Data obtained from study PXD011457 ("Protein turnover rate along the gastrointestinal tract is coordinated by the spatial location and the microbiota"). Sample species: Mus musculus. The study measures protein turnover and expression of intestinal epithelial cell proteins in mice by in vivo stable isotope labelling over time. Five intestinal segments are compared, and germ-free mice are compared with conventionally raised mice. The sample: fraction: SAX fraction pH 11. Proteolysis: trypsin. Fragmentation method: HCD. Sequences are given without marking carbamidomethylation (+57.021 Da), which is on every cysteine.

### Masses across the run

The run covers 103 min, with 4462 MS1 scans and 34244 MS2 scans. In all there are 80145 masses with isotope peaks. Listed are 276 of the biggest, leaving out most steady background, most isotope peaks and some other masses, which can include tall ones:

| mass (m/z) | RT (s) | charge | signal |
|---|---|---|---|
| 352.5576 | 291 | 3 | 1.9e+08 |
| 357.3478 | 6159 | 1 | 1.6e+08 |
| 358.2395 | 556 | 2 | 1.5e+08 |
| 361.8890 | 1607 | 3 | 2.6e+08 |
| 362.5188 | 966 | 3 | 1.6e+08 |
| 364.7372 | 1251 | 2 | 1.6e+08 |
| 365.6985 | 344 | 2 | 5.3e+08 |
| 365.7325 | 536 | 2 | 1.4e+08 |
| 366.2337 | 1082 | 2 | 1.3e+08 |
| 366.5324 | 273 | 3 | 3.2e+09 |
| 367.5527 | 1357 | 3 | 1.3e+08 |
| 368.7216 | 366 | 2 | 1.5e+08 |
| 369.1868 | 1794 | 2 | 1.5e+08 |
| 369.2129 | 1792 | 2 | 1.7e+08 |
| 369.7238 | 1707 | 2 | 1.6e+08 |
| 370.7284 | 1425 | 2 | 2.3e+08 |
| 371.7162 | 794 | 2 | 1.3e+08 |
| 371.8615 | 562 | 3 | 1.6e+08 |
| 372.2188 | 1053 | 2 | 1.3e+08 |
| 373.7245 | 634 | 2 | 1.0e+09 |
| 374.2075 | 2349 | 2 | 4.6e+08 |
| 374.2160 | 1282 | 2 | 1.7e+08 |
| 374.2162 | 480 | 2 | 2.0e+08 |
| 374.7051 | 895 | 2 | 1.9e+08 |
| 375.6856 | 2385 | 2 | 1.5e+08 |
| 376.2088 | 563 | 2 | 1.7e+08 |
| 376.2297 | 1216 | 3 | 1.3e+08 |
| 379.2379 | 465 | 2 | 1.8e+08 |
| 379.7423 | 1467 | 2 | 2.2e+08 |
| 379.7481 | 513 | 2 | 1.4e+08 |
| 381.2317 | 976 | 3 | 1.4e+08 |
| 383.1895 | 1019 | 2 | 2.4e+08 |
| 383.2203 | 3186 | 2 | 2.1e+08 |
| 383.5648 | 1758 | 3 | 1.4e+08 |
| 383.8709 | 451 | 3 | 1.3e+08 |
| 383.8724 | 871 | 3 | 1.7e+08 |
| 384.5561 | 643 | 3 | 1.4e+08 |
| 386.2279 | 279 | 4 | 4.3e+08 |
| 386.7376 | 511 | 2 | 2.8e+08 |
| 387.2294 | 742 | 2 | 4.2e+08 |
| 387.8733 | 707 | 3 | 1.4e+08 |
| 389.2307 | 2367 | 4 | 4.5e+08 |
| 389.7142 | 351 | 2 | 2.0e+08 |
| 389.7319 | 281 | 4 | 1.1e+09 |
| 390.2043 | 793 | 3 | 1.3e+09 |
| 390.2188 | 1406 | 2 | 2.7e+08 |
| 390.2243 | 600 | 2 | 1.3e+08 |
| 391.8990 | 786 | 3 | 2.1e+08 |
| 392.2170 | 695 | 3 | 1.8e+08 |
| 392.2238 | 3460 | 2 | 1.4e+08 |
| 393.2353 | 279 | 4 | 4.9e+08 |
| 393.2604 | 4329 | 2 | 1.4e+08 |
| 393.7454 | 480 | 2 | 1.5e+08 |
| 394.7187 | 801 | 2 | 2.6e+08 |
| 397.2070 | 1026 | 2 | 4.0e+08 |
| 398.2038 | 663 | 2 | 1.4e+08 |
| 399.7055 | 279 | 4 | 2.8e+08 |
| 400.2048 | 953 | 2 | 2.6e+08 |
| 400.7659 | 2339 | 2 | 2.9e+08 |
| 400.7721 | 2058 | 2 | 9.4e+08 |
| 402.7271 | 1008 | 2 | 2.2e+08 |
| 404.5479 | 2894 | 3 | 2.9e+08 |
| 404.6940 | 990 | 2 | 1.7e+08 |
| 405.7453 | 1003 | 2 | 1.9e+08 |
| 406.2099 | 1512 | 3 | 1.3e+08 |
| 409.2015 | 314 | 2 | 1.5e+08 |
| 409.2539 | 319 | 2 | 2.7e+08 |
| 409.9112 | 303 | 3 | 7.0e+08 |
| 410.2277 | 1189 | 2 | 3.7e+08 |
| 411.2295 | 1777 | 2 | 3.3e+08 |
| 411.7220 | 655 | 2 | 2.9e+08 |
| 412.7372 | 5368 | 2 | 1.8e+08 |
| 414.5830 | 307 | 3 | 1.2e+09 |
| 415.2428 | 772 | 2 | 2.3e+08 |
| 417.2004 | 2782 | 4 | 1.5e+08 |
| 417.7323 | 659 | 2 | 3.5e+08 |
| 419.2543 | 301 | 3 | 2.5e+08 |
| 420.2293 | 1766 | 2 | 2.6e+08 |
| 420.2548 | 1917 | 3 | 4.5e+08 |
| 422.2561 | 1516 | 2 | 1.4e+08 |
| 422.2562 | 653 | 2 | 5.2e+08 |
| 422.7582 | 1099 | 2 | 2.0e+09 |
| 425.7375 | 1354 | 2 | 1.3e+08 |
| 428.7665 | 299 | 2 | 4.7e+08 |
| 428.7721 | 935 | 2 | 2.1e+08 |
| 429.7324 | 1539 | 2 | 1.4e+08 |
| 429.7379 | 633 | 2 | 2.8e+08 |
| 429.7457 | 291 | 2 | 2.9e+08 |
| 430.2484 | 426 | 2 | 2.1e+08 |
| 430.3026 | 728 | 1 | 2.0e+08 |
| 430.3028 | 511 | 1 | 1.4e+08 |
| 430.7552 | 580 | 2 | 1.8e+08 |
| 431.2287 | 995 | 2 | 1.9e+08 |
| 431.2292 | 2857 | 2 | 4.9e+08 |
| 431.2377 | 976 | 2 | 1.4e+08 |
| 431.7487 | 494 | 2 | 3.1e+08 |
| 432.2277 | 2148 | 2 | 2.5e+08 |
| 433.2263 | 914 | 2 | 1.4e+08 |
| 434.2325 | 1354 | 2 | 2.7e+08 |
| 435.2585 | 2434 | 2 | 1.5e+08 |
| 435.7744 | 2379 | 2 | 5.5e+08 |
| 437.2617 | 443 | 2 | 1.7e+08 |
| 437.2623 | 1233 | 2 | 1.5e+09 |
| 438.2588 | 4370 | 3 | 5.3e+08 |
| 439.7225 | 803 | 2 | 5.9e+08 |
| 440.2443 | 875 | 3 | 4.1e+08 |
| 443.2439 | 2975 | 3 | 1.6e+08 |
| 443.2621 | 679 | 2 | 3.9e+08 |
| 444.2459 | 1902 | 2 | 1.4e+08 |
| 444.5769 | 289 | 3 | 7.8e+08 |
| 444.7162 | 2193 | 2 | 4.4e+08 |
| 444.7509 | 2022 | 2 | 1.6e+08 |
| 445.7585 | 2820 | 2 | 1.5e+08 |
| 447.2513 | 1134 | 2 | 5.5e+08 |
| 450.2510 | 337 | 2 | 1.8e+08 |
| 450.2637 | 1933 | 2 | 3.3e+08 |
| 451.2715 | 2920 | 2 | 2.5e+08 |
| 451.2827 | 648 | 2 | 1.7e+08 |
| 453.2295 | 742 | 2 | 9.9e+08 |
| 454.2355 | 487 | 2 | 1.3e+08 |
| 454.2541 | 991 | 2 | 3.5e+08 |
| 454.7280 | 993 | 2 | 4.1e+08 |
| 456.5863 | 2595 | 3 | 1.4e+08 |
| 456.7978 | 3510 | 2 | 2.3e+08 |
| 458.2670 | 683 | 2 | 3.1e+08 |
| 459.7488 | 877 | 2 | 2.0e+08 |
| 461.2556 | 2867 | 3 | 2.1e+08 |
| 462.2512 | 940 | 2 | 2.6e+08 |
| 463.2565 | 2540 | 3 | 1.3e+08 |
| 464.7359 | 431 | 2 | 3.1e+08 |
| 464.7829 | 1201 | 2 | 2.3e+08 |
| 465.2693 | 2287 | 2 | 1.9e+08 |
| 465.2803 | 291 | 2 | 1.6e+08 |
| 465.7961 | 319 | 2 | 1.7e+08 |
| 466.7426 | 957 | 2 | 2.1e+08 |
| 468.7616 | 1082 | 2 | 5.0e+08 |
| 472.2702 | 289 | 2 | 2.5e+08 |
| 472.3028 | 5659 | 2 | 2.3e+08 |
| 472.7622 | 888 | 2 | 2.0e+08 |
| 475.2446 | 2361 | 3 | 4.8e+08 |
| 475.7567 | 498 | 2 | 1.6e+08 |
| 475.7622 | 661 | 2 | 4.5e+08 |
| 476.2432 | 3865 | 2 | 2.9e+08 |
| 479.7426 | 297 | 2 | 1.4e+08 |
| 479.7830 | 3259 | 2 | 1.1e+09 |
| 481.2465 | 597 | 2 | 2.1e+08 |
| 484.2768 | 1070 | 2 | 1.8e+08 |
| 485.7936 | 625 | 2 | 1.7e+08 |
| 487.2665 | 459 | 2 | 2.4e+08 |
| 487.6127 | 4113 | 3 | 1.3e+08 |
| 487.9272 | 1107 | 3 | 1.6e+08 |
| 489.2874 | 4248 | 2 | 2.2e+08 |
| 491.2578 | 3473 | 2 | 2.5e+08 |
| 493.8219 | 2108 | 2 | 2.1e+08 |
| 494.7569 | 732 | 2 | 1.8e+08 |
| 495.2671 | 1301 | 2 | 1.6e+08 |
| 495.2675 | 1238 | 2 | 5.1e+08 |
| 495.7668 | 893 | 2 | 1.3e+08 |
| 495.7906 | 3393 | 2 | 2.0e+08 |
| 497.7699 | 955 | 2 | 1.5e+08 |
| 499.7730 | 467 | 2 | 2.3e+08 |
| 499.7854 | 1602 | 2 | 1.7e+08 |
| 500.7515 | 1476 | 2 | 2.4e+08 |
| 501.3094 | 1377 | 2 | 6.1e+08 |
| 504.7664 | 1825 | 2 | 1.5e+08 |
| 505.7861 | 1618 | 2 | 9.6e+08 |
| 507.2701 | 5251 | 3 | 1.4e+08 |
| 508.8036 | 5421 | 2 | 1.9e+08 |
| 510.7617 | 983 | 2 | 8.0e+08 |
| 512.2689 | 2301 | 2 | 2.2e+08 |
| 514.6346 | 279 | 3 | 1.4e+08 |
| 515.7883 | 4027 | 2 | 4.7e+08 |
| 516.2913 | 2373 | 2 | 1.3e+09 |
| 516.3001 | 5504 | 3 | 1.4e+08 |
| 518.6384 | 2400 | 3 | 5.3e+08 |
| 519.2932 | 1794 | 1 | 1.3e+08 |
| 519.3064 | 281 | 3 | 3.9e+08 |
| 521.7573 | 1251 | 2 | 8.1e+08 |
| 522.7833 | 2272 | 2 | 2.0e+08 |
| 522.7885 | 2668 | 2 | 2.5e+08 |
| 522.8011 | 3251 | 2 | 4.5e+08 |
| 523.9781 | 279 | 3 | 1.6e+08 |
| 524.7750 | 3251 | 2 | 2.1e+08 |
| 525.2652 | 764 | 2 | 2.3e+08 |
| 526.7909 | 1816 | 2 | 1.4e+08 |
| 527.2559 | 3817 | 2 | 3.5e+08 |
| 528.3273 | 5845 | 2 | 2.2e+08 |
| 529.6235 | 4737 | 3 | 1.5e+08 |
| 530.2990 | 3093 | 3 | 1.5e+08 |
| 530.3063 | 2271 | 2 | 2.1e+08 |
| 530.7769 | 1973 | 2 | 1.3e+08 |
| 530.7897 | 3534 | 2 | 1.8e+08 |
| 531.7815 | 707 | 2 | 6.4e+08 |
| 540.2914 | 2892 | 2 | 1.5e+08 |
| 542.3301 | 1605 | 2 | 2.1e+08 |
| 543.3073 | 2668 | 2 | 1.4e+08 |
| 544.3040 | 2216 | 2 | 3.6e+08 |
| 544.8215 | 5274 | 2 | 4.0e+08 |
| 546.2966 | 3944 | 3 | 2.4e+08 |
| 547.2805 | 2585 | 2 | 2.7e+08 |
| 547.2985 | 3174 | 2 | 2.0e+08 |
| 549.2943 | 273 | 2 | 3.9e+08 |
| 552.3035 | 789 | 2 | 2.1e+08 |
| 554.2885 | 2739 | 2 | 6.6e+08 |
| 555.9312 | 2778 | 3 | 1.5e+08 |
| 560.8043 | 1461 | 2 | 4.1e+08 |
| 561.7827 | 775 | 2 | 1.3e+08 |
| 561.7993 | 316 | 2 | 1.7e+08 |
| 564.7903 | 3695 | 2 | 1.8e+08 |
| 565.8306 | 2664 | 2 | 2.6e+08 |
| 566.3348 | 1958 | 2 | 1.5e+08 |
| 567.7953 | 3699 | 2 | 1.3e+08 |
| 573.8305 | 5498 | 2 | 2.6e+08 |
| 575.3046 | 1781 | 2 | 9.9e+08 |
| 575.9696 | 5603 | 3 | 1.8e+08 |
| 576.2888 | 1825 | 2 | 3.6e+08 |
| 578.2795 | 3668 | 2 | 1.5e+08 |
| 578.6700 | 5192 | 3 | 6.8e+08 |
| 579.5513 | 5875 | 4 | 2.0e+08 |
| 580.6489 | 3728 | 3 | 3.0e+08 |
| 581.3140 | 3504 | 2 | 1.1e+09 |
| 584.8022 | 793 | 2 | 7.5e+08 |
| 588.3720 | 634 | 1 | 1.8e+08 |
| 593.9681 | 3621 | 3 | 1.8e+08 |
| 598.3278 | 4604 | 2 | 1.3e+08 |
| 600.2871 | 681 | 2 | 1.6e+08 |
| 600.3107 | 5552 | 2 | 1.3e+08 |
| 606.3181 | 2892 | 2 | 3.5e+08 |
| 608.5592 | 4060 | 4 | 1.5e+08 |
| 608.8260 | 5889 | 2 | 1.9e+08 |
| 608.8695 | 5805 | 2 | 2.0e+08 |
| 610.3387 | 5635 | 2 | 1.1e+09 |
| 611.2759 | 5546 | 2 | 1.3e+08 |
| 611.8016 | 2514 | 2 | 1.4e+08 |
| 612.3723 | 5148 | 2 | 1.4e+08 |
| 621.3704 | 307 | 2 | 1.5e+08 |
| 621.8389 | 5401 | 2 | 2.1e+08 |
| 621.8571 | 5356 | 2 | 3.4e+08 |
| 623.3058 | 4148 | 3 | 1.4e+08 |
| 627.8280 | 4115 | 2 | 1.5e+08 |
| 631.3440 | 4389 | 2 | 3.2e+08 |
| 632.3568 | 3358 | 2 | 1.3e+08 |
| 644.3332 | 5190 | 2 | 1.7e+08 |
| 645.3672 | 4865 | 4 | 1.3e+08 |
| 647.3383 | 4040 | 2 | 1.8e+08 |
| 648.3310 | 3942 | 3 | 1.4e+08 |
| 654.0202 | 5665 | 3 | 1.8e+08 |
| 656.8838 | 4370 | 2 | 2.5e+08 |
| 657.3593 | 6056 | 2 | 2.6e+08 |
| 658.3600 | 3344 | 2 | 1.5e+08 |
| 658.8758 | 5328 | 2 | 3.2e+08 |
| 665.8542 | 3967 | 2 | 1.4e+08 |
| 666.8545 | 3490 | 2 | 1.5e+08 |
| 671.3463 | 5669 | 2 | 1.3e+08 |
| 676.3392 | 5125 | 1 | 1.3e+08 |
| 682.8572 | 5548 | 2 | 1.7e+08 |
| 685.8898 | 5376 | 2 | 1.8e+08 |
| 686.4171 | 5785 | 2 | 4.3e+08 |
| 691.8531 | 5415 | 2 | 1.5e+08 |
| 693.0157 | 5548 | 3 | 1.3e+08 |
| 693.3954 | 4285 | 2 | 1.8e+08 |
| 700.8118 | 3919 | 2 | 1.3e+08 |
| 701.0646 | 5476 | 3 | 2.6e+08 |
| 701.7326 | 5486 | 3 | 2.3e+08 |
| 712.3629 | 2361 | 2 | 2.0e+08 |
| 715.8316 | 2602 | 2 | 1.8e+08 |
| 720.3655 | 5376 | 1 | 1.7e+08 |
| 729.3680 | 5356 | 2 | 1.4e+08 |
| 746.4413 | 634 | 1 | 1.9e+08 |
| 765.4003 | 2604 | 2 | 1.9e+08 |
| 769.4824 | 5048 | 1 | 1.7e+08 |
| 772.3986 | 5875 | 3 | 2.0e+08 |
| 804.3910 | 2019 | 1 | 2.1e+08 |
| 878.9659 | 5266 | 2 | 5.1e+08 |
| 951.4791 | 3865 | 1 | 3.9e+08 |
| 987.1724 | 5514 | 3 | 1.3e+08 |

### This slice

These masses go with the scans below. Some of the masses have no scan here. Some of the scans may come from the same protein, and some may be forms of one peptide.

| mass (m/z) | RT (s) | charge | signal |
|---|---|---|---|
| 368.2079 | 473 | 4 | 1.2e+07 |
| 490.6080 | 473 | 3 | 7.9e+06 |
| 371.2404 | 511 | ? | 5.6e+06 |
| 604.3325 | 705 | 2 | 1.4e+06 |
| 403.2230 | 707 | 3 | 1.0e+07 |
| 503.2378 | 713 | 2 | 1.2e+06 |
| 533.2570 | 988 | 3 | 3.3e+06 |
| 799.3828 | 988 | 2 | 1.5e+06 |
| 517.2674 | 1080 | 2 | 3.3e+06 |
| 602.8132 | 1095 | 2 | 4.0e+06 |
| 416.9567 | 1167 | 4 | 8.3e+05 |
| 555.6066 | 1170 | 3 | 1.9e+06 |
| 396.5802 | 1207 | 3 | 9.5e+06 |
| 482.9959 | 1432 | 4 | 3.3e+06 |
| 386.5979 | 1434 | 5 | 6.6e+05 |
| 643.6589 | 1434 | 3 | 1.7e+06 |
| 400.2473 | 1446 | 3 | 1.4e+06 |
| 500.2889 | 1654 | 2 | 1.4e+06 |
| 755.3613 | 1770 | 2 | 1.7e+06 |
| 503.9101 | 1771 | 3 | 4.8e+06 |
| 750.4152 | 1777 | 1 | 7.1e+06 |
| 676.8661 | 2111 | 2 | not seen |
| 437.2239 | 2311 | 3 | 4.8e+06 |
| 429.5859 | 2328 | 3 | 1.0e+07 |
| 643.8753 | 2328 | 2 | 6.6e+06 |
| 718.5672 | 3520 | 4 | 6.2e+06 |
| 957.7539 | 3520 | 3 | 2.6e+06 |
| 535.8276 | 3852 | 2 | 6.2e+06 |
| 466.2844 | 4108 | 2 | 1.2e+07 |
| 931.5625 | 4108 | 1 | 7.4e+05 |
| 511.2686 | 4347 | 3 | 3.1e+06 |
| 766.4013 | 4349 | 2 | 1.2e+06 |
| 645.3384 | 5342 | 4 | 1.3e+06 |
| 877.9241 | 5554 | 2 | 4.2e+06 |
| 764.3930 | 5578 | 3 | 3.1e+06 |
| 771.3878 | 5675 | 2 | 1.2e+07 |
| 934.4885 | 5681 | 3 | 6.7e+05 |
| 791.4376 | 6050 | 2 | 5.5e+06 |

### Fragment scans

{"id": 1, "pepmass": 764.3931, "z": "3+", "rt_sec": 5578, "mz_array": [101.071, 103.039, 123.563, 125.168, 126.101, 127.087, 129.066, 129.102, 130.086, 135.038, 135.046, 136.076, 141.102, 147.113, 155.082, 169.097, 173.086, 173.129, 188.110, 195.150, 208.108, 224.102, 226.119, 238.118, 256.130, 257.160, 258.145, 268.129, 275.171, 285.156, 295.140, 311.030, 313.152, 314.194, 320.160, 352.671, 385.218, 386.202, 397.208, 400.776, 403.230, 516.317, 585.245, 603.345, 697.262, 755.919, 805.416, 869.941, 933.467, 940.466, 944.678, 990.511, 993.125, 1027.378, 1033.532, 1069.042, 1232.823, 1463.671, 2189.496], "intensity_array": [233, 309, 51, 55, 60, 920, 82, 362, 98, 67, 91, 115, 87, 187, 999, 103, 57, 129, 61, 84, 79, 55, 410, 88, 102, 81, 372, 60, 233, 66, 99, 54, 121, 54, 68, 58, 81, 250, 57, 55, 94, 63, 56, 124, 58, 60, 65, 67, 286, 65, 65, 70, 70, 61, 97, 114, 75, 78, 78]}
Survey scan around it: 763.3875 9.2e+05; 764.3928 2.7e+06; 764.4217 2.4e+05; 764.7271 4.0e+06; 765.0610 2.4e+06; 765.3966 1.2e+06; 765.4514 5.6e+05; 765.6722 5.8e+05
Assigned peaks: y1 = 147.11, y2 = 275.17, y3 = 403.23, y4 = 516.32, y5 = 603.35, y8 = 940.47, y16(2+) = 933.47, y18(2+) = 1033.53, y19(2+) = 1069.04, b2 = 155.08, b3 = 226.12, b4 = 313.15, y1-H2O = 129.10, y1-NH3 = 130.09, y2-H2O = 257.16, y2-NH3 = 258.15, y3-H2O = 385.22, y3-NH3 = 386.20, b3-H2O = 208.11, b4-H2O = 295.14, a2 = 127.09, a4 = 285.16, int. PA-CO = 141.10, int. PA = 169.10, int. PAS-H2O = 238.12, int. PAS = 256.13, immonium Q = 101.07, immonium Y = 136.08
Top candidate: GPASLQEAIREQASSYSLQQK
Probability: 99%
Next best: none found

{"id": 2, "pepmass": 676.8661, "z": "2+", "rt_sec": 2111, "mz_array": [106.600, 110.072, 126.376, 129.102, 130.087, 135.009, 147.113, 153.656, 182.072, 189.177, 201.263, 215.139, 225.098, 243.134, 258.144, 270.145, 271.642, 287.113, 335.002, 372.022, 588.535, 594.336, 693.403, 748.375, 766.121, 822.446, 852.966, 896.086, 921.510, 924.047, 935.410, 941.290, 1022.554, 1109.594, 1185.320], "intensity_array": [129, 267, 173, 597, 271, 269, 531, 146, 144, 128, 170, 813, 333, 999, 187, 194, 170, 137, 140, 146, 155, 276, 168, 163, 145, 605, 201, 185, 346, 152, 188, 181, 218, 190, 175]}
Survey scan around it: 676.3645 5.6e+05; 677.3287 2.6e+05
Assigned peaks: y1 = 147.11, y4 = 594.34, y5 = 693.40, y6 = 822.45, y7 = 921.51, y8 = 1022.55, y9 = 1109.59, b2 = 243.13, y1-H2O = 129.10, y1-NH3 = 130.09, y2-NH3 = 258.14, a2 = 215.14
Top candidate: LESTVEVYRQK with an M+1 precursor
Probability: 99%
Next best: none found

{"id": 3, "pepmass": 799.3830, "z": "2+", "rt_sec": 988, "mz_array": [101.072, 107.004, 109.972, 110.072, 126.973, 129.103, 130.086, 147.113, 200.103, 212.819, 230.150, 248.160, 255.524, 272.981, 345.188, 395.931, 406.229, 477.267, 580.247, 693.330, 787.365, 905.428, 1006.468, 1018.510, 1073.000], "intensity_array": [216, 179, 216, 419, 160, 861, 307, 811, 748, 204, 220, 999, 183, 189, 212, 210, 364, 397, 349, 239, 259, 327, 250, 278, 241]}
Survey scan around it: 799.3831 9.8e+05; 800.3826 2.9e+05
Assigned peaks: y1 = 147.11, y2 = 248.16, y4 = 406.23, y5 = 477.27, y9 = 905.43, y10 = 1018.51, b2 = 200.10, b5 = 580.25, b6 = 693.33, b9 = 1006.47, y1-H2O = 129.10, y1-NH3 = 130.09, y2-H2O = 230.15, immonium Q = 101.07, immonium H = 110.07
Top candidate: AQQDHLNQADASATK
Probability: 99%
Next best: none found

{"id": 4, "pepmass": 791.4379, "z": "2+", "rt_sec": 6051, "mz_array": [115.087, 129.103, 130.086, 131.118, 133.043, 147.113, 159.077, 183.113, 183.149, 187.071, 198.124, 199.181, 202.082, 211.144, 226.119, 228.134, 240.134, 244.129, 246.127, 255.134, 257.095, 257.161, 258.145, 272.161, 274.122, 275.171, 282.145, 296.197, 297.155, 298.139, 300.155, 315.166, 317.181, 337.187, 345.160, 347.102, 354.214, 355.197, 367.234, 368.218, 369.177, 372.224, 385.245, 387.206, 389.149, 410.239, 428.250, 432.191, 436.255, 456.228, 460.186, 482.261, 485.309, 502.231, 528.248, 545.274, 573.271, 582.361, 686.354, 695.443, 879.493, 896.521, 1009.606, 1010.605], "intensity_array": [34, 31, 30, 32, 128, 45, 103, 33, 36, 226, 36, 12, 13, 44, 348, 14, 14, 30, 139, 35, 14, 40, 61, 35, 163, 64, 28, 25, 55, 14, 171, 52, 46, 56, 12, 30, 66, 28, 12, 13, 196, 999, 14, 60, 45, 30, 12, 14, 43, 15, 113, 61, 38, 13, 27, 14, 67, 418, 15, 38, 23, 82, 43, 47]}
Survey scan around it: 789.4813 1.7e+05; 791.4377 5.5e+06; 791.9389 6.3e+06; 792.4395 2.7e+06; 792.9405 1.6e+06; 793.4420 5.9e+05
Assigned peaks: y1 = 147.11, y2 = 275.17, y3 = 372.22, y4 = 485.31, y5 = 582.36, y6 = 695.44, y8 = 896.52, y9 = 1009.61, b2 = 187.07, b3 = 300.16, b4 = 460.19, b5 = 573.27, b6 = 686.35, y1-H2O = 129.10, y1-NH3 = 130.09, y2-H2O = 257.16, y2-NH3 = 258.15, y3-H2O = 354.21, y3-NH3 = 355.20, y8-NH3 = 879.49, b3-H2O = 282.15, a2 = 159.08, a3 = 272.16, a4 = 432.19, a5 = 545.27, int. IP-CO = 183.15, int. PQ-CO = 198.12, int. NS = 202.08, int. IP = 211.14, int. PQ = 226.12, int. IN = 228.13, int. LC-CO = 246.13, int. LC = 274.12, int. INS-H2O = 297.16, int. INS = 315.17, int. ALC = 345.16, int. LCL = 387.21, int. LINS = 428.25, int. PLPQ = 436.26, immonium C(cam) = 133.04, y9+i = 1010.61
Top candidate: DALCLINSIPLPQK
Probability: 99%
Next best: none found

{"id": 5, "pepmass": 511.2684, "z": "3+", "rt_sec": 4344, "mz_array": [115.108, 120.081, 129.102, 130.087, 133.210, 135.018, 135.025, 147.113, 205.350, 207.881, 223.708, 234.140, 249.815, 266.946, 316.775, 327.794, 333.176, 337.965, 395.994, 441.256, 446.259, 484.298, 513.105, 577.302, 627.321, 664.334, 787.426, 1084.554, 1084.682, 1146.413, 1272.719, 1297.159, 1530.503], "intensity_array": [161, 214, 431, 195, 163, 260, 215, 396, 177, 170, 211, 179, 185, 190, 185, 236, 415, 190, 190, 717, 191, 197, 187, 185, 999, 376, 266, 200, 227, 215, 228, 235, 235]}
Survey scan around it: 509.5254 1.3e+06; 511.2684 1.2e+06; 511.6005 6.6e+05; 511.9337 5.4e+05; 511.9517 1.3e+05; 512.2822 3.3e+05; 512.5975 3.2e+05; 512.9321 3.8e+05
Assigned peaks: y1 = 147.11, y3 = 333.18, y4 = 446.26, y5 = 577.30, y6 = 664.33, b4 = 441.26, b6 = 627.32, y1-H2O = 129.10, y1-NH3 = 130.09
Top candidate: RGLNADQLSMLGEK
Probability: 99%
Next best: none found

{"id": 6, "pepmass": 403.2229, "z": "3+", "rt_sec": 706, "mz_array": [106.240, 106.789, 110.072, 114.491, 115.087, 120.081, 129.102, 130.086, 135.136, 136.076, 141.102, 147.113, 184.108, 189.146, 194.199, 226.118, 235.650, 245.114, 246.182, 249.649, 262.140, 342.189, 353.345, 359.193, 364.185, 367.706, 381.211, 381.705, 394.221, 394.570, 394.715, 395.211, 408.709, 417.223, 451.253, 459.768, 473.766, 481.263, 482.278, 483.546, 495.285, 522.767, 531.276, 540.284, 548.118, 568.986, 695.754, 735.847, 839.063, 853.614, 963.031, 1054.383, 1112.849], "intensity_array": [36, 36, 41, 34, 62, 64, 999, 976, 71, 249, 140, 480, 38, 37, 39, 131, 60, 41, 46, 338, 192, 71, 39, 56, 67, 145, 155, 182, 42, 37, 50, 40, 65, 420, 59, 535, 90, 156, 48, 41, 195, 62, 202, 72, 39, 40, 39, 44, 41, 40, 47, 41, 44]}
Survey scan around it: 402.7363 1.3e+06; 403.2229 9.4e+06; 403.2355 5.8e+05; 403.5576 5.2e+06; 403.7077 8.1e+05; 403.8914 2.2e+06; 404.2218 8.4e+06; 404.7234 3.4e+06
Assigned peaks: y1 = 147.11, y2 = 262.14, b4 = 342.19, b5(2+) = 249.65, b7(2+) = 381.71, b8(2+) = 417.22, b9(2+) = 473.77, b10(2+) = 531.28, y1-H2O = 129.10, y1-NH3 = 130.09, y2-NH3 = 245.11, b5-NH3 = 481.26, b8-NH3(2+) = 408.71, b10-NH3(2+) = 522.77, immonium Y = 136.08
Top candidate: RGGARYTALDK
Probability: 99%
Next best: none found

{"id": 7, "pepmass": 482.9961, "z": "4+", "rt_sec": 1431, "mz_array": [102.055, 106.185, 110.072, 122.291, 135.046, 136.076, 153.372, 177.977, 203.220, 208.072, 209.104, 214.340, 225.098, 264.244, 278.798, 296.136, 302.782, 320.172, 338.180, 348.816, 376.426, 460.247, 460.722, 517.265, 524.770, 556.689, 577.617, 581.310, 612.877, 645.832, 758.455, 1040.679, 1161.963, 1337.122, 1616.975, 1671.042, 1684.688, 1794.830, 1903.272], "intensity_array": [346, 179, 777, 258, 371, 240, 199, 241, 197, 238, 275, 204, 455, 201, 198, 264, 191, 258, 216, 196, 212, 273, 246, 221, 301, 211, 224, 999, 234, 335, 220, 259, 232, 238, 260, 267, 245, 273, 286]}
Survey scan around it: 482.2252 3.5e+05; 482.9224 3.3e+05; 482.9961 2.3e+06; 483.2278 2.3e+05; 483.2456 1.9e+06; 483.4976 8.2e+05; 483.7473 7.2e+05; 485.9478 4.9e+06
Assigned peaks: y7(2+) = 460.25, y8(2+) = 524.77, y9(2+) = 581.31, y10(2+) = 645.83, b3 = 338.18, b3-H2O = 320.17, int. SHA = 296.14, immonium E = 102.06, immonium H = 110.07
Top candidate: ISHATEELETCRQRAK
Probability: 90%
Next best: none found

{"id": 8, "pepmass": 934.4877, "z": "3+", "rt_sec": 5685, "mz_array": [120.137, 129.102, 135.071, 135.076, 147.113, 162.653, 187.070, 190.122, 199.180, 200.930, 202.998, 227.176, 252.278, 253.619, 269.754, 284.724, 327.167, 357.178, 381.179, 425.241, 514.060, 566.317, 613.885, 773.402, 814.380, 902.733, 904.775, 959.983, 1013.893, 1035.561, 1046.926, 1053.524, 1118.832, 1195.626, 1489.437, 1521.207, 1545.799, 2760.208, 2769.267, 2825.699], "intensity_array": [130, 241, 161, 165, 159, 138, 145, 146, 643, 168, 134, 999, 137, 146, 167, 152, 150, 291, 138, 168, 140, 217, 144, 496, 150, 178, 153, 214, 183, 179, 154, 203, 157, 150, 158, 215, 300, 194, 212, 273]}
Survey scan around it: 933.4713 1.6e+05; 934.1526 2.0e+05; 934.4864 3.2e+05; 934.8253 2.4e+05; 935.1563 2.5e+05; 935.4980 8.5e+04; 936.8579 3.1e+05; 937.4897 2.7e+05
Assigned peaks: y1 = 147.11, y9 = 1035.56, y14 = 1545.80, y14(2+) = 773.40, y18(2+) = 959.98, b2 = 227.18, y1-H2O = 129.10, b5-NH3 = 566.32, a2 = 199.18, int. PTQ = 327.17, int. LEN = 357.18
Top candidate: ILLENLGEASSQPSPTQYAQEAARVK with an M+1 precursor
Probability: 60%
Next best: none found

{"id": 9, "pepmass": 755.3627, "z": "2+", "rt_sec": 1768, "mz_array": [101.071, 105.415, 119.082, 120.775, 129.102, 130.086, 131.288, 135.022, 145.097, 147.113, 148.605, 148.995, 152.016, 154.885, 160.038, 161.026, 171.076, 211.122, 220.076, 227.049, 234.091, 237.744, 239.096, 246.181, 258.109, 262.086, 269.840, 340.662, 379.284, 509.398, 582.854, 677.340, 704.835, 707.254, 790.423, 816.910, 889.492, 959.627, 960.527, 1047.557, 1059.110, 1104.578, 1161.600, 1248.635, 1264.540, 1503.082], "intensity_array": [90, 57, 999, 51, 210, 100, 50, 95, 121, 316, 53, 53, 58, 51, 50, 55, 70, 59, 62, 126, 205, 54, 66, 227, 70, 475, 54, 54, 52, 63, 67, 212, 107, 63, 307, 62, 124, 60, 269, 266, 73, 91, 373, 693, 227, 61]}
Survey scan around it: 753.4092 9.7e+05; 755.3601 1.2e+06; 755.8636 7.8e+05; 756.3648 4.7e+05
Assigned peaks: y1 = 147.11, y2 = 246.18, y5 = 677.34, y6 = 790.42, y7 = 889.49, y8 = 960.53, y9 = 1047.56, y10 = 1104.58, y11 = 1161.60, y12 = 1248.64, y13(2+) = 704.84, b2 = 262.09, b12 = 1264.54, y1-H2O = 129.10, y1-NH3 = 130.09, a2 = 234.09
Top candidate: TCSGGSAVLCRDVK
Probability: 99%
Next best: none found

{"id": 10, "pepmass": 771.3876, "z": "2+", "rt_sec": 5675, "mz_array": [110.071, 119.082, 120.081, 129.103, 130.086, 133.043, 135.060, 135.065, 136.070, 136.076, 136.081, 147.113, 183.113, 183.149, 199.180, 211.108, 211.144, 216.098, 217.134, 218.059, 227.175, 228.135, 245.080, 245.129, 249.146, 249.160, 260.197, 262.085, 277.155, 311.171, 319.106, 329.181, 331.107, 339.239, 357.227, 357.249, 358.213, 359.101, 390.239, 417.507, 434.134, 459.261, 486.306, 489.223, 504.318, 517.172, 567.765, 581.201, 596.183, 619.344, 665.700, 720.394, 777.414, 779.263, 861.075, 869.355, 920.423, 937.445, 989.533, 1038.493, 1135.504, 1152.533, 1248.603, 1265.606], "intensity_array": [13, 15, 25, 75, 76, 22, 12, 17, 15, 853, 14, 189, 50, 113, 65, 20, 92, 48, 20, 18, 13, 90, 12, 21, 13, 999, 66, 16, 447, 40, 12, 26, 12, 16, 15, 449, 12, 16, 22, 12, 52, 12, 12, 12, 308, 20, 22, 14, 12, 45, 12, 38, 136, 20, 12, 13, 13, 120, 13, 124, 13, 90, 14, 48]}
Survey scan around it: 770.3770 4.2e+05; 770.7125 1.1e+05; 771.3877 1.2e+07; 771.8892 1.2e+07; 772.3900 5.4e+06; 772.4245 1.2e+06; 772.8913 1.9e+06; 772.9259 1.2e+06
Assigned peaks: y1 = 147.11, y2 = 260.20, y3 = 357.25, y4 = 504.32, y5 = 619.34, y6 = 720.39, y7 = 777.41, y8 = 937.45, y9 = 1038.49, y10 = 1152.53, b2 = 277.16, b3 = 390.24, y1-H2O = 129.10, y1-NH3 = 130.09, y3-H2O = 339.24, y4-H2O = 486.31, y8-NH3 = 920.42, y10-NH3 = 1135.50, y10-H2O(2+) = 567.77, y11-NH3 = 1248.60, a2 = 249.16, int. PI-CO = 183.15, int. LL-CO = 199.18, int. PI = 211.14, int. NT = 216.10, int. FP-CO = 217.13, int. CG = 218.06, int. LL = 227.18, int. LN = 228.14, int. FP = 245.13, int. TC = 262.09, int. LNT-H2O = 311.17, int. TCG = 319.11, int. LNT = 329.18, int. FPI = 358.21, int. CGTD = 434.13, immonium F = 120.08, immonium C(cam) = 133.04, immonium Y = 136.08
Top candidate: YLLNTCGTDFPIK
Probability: 99%
Next best: none found

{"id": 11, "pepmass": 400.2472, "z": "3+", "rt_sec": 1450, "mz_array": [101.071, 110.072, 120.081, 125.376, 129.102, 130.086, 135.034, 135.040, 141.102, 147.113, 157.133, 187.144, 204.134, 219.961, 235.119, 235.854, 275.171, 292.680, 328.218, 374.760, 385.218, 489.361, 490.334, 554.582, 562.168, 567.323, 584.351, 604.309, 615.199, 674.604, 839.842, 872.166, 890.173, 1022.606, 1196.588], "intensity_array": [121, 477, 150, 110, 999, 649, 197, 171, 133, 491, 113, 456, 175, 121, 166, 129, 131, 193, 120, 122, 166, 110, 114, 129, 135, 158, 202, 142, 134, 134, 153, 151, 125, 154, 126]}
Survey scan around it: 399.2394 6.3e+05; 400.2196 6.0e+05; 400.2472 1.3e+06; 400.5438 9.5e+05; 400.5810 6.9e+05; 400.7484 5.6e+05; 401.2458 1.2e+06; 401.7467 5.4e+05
Assigned peaks: y1 = 147.11, y2 = 204.13, y3 = 275.17, b5 = 584.35, b5(2+) = 292.68, y1-H2O = 129.10, y1-NH3 = 130.09, y4-H2O = 385.22, b5-NH3 = 567.32, immonium Q = 101.07
Top candidate: KRALDVIQAGK
Probability: 90%
Next best: none found

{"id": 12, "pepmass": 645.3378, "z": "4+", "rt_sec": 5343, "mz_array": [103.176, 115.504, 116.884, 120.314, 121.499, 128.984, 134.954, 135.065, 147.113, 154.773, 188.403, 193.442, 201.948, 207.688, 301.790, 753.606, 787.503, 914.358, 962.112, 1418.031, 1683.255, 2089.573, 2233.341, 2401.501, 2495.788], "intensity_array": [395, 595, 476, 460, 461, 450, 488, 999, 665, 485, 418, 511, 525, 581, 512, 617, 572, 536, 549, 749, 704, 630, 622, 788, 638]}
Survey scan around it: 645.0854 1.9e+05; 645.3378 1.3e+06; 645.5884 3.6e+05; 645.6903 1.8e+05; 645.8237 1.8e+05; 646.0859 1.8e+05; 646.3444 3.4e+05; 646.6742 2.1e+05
Assigned peaks: no ion series assigned
Top candidate: unknown

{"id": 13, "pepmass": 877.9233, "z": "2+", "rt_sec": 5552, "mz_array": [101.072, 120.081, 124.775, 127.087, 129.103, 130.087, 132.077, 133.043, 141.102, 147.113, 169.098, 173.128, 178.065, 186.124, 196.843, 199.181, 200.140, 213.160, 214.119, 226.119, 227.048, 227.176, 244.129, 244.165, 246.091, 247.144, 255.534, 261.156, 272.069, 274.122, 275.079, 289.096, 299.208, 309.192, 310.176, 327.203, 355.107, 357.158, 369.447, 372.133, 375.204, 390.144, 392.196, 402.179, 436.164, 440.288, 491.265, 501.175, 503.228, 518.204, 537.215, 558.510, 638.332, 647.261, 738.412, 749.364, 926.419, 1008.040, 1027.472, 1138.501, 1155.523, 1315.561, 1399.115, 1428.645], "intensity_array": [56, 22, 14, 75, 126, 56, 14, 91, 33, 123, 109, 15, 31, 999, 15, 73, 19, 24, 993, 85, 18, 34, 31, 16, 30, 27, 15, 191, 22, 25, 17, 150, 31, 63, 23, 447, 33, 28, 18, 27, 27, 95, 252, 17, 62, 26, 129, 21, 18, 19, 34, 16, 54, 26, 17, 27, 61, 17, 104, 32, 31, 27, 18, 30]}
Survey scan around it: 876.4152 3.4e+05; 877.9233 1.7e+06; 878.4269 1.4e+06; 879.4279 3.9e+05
Assigned peaks: y1 = 147.11, y2 = 261.16, y3 = 392.20, y4 = 491.27, y5 = 638.33, y7 = 926.42, y8 = 1027.47, y9 = 1155.52, y10 = 1315.56, y11 = 1428.65, b2 = 214.12, b3 = 327.20, b4 = 440.29, y1-H2O = 129.10, y1-NH3 = 130.09, y2-NH3 = 244.13, y6-NH3 = 749.36, y9-NH3 = 1138.50, b3-H2O = 309.19, b3-NH3 = 310.18, a2 = 186.12, a3 = 299.21, int. IL-CO = 199.18, int. VI = 213.16, int. IL = 227.18, int. MN = 246.09, int. FV = 247.14, int. LC = 274.12, int. CQ = 289.10, int. CQT-H2O = 372.13, int. QFV = 375.20, int. CQT = 390.14, int. LCQ = 402.18, int. CQF = 436.16, int. LCQT = 503.23, int. QTCQ = 518.20, int. TCQF = 537.22, immonium Q = 101.07, immonium F = 120.08, immonium C(cam) = 133.04
Top candidate: NVILCQTCQFVMNK
Probability: 99%
Next best: none found

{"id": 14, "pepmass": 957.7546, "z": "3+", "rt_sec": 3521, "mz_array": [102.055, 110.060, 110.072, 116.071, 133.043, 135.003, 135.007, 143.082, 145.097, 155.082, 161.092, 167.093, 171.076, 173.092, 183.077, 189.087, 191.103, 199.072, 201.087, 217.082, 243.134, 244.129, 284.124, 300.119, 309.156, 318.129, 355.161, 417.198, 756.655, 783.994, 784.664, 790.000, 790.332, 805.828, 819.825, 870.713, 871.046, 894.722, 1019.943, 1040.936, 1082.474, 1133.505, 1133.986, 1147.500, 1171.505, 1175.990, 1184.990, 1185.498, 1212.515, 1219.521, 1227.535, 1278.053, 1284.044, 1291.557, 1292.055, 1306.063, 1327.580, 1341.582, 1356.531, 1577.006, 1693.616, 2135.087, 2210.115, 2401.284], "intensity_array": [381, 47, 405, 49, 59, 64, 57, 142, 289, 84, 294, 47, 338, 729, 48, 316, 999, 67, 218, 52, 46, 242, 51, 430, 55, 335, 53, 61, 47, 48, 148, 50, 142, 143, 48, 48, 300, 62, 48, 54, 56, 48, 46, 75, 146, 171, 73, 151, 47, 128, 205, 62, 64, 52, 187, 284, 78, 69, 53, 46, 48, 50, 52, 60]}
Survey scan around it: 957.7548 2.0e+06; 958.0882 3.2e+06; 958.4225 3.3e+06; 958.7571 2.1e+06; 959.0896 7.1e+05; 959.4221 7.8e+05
Assigned peaks: y2 = 191.10, b2 = 189.09, b3 = 318.13, b4 = 417.20, b11 = 1356.53, y2-H2O = 173.09, y3-H2O = 244.13, y19-NH3(2+) = 1082.47, y21-NH3(2+) = 1219.52, b2-H2O = 171.08, b3-H2O = 300.12, b20-NH3(2+) = 1175.99, a2 = 161.09, int. EA-H2O = 183.08, int. SE-H2O = 199.07, int. EA = 201.09, int. SE = 217.08, int. IE = 243.13, immonium E = 102.06, immonium H = 110.07, immonium C(cam) = 133.04
Top candidate: TSEVNCYRCGESGHLARECTIEATA
Probability: 90%
Next best: none found

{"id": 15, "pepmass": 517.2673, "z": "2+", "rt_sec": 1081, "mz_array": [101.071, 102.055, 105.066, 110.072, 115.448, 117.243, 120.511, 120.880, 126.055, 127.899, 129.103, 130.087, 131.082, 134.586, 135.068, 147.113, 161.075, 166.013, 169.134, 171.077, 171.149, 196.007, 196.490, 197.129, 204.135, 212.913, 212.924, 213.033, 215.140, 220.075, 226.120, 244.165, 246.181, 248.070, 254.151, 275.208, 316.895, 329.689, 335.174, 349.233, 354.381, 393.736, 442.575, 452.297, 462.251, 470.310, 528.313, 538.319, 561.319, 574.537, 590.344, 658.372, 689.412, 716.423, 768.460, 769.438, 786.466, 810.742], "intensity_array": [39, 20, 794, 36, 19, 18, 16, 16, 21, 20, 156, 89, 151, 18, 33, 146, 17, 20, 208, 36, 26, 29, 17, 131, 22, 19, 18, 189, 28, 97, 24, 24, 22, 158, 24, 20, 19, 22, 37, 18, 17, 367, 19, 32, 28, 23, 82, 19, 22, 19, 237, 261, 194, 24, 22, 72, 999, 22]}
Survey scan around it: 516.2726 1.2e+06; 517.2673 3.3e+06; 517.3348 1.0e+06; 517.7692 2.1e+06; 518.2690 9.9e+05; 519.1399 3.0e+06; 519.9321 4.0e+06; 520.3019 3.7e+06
Assigned peaks: y1 = 147.11, y2 = 204.14, y3 = 335.17, y5 = 590.34, y6 = 689.41, y7 = 786.47, y7(2+) = 393.74, b2 = 248.07, y1-H2O = 129.10, y1-NH3 = 130.09, y7-NH3 = 769.44, a2 = 220.08, int. PV-CO = 169.13, int. PV = 197.13, int. PVVR = 452.30
Top candidate: SCPVVRMGK
Probability: 99%
Next best: none found

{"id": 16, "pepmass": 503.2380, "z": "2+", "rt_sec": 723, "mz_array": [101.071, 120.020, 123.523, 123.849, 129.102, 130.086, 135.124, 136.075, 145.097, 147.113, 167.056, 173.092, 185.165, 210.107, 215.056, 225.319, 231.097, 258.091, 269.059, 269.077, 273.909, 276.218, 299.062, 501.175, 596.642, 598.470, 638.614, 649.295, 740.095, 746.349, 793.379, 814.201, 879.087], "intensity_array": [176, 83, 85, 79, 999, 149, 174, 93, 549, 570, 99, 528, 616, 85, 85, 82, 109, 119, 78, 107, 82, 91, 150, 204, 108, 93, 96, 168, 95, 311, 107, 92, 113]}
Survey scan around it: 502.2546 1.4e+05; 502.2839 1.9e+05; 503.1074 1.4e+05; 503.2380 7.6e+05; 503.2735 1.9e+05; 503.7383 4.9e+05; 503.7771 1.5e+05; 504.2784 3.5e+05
Assigned peaks: y1 = 147.11, y5 = 649.30, y6 = 746.35, b2 = 173.09, y1-H2O = 129.10, y1-NH3 = 130.09, a2 = 145.10, int. PCQD = 501.18, immonium Q = 101.07
Top candidate: TASPCQDVK
Probability: 99%
Next best: none found

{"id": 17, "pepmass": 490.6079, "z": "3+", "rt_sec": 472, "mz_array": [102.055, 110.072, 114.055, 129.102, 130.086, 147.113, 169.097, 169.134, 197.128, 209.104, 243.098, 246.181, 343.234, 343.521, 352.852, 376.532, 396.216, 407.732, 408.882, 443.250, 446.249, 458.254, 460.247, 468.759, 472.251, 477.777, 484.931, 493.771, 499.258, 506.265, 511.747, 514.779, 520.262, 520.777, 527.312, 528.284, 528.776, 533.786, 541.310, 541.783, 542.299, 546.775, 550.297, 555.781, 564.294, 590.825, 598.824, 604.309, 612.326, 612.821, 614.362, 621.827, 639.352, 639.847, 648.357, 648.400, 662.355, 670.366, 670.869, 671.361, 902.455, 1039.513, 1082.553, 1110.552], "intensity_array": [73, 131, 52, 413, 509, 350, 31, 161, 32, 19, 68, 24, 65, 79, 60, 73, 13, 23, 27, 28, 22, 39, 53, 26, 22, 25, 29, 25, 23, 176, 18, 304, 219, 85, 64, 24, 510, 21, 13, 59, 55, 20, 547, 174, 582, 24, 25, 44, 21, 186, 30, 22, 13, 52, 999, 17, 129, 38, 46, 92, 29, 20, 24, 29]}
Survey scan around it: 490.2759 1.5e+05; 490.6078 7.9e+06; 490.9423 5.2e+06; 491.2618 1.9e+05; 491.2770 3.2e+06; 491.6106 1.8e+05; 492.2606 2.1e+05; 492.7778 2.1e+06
Assigned peaks: y1 = 147.11, y2 = 246.18, y3 = 343.23, y10(2+) = 614.36, b1 = 114.06, b2 = 243.10, b6(2+) = 396.22, b7(2+) = 460.25, b8(2+) = 528.78, b9(2+) = 564.29, b10(2+) = 612.82, b11(2+) = 662.36, y1-H2O = 129.10, y1-NH3 = 130.09, y11-NH3(2+) = 670.37, b7-NH3 = 902.46, b8-NH3 = 1039.51, b8-NH3(2+) = 520.26, b9-NH3 = 1110.55, b9-NH3(2+) = 555.78, b10-NH3(2+) = 604.31, parent-NH3(3+) = 484.93, int. AP = 169.10, int. PV-CO = 169.13, int. PV = 197.13, int. HA = 209.10, immonium E = 102.06, immonium H = 110.07, y11-NH3(2+)+i = 670.87
Top candidate: [Acetyl]-AEVHRRQHAPVK
Probability: 99%
Next best: none found

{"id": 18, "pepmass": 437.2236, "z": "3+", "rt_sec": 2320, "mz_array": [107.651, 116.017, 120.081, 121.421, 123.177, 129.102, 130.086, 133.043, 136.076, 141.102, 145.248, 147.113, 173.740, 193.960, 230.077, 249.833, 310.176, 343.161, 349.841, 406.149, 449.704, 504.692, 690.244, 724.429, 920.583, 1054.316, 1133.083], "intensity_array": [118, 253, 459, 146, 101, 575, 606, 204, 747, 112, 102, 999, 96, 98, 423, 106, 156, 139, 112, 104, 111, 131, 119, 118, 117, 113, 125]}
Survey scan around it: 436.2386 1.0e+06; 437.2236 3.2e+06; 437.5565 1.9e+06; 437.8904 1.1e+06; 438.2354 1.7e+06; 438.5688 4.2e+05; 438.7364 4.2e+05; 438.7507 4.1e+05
Assigned peaks: no ion series assigned
Top candidate: unidentified

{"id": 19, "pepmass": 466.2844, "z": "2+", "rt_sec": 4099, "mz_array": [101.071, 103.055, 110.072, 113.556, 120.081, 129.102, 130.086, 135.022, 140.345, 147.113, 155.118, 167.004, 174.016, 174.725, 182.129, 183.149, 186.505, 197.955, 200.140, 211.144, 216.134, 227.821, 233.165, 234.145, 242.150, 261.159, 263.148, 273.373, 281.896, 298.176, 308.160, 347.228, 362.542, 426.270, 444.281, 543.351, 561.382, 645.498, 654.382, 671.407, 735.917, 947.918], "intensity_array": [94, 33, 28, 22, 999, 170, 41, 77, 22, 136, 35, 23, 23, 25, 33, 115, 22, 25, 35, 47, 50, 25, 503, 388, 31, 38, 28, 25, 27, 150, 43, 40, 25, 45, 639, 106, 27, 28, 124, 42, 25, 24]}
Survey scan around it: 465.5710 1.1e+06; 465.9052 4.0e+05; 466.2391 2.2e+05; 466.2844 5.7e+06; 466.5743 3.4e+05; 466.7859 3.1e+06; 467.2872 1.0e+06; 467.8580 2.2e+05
Assigned peaks: y1 = 147.11, y2 = 234.15, y3 = 347.23, y4 = 444.28, y5 = 543.35, y6 = 671.41, b2 = 261.16, y1-H2O = 129.10, y1-NH3 = 130.09, y2-H2O = 216.13, y4-H2O = 426.27, y6-NH3 = 654.38, a2 = 233.17, int. PL-CO = 183.15, int. PL = 211.14, int. IQ = 242.15, int. PLS = 298.18, immonium Q = 101.07, immonium F = 120.08
Top candidate: FIQVPLSK
Probability: 99%
Next best: none found

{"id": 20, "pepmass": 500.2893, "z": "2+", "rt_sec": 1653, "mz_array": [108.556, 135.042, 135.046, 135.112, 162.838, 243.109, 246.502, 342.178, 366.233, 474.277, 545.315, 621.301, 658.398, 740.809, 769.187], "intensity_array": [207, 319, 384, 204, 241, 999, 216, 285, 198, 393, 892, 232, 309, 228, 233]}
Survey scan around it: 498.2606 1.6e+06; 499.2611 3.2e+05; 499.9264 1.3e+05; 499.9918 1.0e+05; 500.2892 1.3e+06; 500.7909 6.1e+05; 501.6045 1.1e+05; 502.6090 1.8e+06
Assigned peaks: y4 = 545.32, y5 = 658.40, b3 = 342.18
Top candidate: VQNLVDRR
Probability: 80%
Next best: none found

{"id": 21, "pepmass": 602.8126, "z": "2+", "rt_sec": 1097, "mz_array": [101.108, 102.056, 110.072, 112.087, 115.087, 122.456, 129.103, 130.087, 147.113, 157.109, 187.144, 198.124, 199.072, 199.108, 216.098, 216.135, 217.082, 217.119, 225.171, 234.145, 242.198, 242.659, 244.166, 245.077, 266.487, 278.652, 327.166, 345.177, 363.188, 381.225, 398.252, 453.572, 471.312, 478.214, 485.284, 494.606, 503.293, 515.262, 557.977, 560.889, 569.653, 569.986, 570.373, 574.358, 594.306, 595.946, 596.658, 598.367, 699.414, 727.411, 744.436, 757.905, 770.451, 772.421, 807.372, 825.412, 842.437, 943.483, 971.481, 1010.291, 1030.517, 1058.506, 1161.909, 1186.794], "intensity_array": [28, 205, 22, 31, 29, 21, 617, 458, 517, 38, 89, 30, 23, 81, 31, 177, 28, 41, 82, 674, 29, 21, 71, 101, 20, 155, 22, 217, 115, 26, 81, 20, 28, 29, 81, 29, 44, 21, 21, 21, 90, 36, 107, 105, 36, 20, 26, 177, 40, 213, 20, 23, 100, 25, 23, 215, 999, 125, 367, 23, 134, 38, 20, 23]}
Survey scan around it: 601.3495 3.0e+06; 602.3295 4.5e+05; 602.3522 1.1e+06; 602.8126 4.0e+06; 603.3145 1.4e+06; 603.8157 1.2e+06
Assigned peaks: y1 = 147.11, y2 = 234.15, y3 = 363.19, y4 = 478.21, y7 = 807.37, b3 = 398.25, b4 = 485.28, b5 = 598.37, b6 = 727.41, b7 = 842.44, b8 = 971.48, b9 = 1058.51, y1-H2O = 129.10, y1-NH3 = 130.09, y2-H2O = 216.14, y2-NH3 = 217.12, y3-H2O = 345.18, b3-NH3 = 381.23, b7-NH3 = 825.41, a2 = 242.20, a5 = 570.37, a6 = 699.41, a8 = 943.48, a9 = 1030.52, int. ES-H2O = 199.07, int. QS = 216.10, int. ES = 217.08, int. ED = 245.08, immonium K = 101.11, immonium E = 102.06, immonium R-NH3 = 112.09
Top candidate: RIQSLEDESK
Probability: 99%
Next best: none found

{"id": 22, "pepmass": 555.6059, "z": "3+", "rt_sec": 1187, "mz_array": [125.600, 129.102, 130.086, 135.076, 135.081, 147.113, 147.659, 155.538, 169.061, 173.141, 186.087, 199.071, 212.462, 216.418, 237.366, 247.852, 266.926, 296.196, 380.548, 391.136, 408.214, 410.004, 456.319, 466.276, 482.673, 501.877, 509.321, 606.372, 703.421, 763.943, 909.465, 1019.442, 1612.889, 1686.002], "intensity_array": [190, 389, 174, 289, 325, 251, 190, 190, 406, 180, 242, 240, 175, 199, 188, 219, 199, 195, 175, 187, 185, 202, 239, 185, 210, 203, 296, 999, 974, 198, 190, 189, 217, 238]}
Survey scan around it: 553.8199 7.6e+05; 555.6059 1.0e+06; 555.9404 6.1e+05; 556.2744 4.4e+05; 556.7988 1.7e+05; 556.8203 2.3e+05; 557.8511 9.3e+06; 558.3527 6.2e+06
Assigned peaks: y1 = 147.11, y4 = 509.32, y5 = 606.37, y6 = 703.42, y8(2+) = 466.28, b2 = 186.09, y1-H2O = 129.10, y1-NH3 = 130.09, b2-NH3 = 169.06
Top candidate: GQNSMESEVPPPHKK
Probability: 90%
Next best: none found

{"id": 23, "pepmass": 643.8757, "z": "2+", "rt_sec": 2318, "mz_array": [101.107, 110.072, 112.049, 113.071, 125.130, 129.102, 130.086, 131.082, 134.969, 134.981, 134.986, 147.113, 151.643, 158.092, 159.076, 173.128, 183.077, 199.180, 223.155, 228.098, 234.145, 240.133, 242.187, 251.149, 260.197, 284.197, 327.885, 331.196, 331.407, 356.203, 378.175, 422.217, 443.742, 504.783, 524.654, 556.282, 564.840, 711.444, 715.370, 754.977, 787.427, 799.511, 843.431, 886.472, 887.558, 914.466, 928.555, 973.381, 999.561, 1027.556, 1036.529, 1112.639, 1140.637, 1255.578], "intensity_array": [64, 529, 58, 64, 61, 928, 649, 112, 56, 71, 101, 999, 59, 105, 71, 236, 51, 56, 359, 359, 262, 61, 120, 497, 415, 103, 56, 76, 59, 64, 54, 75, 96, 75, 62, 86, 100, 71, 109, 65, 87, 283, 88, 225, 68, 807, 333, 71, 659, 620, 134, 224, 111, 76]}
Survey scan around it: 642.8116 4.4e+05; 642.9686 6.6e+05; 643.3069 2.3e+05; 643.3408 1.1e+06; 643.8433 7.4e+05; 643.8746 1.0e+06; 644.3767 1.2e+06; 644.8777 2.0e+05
Assigned peaks: y1 = 147.11, y2 = 260.20, y7 = 799.51, y8 = 928.56, y10(2+) = 564.84, b2 = 159.08, b7 = 715.37, b8 = 843.43, b8(2+) = 422.22, b9 = 914.47, b10 = 1027.56, b11 = 1140.64, y1-H2O = 129.10, y1-NH3 = 130.09, y2-H2O = 242.19, y6-NH3 = 711.44, b3-H2O = 228.10, a2 = 131.08, a9 = 886.47, a10 = 999.56, a11 = 1112.64, int. ARQ = 356.20, immonium K = 101.11
Top candidate: ASSIEARQAILK
Probability: 99%
Next best: none found

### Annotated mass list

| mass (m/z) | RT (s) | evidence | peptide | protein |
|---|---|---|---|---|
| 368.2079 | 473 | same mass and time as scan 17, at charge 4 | [Acetyl]-AEVHRRQHAPVK | Slc35d1 |
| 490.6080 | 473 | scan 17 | [Acetyl]-AEVHRRQHAPVK | Slc35d1 |
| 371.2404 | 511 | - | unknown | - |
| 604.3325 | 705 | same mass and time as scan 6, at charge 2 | RGGARYTALDK | Cops2 |
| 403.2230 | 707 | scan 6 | RGGARYTALDK | Cops2 |
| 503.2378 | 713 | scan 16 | TASPCQDVK | Hook1 |
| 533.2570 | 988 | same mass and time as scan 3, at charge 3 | AQQDHLNQADASATK | Hook1 |
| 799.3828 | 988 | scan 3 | AQQDHLNQADASATK | Hook1 |
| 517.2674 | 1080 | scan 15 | SCPVVRMGK | Abce1 |
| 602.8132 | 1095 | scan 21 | RIQSLEDESK | Mia2 |
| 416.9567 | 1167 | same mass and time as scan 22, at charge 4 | GQNSMESEVPPPHKK | Gcnt3 |
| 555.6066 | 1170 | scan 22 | GQNSMESEVPPPHKK | Gcnt3 |
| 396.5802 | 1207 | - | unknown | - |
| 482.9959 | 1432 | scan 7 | ISHATEELETCRQRAK | Mia2 |
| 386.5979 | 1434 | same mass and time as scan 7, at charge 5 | ISHATEELETCRQRAK | Mia2 |
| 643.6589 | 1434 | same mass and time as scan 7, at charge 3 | ISHATEELETCRQRAK | Mia2 |
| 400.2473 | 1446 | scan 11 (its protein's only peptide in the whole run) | KRALDVIQAGK | Dnajc8 (rests on one peptide) |
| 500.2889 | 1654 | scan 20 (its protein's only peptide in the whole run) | VQNLVDRR (uncertain) | Mettl2, if the peptide is right (rests on one peptide) |
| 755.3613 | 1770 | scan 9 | TCSGGSAVLCRDVK | Psap |
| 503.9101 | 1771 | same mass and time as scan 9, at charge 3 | TCSGGSAVLCRDVK | Psap |
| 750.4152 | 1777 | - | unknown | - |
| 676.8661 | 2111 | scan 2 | LESTVEVYRQK with an M+1 precursor | Hook1 |
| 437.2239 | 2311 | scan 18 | unknown | - |
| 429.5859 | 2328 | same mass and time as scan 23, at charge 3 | ASSIEARQAILK | Erp29 |
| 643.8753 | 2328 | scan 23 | ASSIEARQAILK | Erp29 |
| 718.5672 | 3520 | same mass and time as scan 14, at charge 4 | TSEVNCYRCGESGHLARECTIEATA | Cnbp |
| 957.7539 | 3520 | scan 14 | TSEVNCYRCGESGHLARECTIEATA | Cnbp |
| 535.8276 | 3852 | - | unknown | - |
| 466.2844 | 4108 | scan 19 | FIQVPLSK | Gcnt3 |
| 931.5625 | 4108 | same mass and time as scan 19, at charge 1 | FIQVPLSK | Gcnt3 |
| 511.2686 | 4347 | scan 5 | RGLNADQLSMLGEK | Stat1 |
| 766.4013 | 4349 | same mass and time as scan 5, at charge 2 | RGLNADQLSMLGEK | Stat1 |
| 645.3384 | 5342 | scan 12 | unknown | - |
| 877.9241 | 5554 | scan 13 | NVILCQTCQFVMNK | Psap |
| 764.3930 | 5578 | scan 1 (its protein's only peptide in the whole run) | GPASLQEAIREQASSYSLQQK | Ccdc51 (rests on one peptide) |
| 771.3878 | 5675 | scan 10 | YLLNTCGTDFPIK | Gcnt3 |
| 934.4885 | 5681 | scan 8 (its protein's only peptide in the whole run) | ILLENLGEASSQPSPTQYAQEAARVK with an M+1 precursor (uncertain) | Vps13c, if the peptide is right (rests on one peptide) |
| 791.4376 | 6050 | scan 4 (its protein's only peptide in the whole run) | DALCLINSIPLPQK | Vps13c (rests on one peptide) |

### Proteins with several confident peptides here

- Scans 2, 3 and 16: 3 peptides of Protein Hook homolog 1 (Hook1, Q8BIL5). These scans cover residues 27-35, 319-329 and 435-449 of its 728 residues.
- Scans 7 and 21: 2 peptides of Melanoma inhibitory activity protein 2 (Mia2, Q91ZV0). These scans cover residues 769-778 and 1016-1031 of its 1396 residues.
- Scans 9 and 13: 2 peptides of Prosaposin (Psap, Q61207). These scans cover residues 24-37 and 313-326 of its 557 residues.
- Scans 10, 19 and 22: 3 peptides of Beta-1,3-galactosyl-O-glycosyl-glycoprotein beta-1,6-N-acetylglucosaminyltransferase 3 (Gcnt3, Q5JCT0). These scans cover residues 119-126, 222-234 and 248-262 of its 437 residues.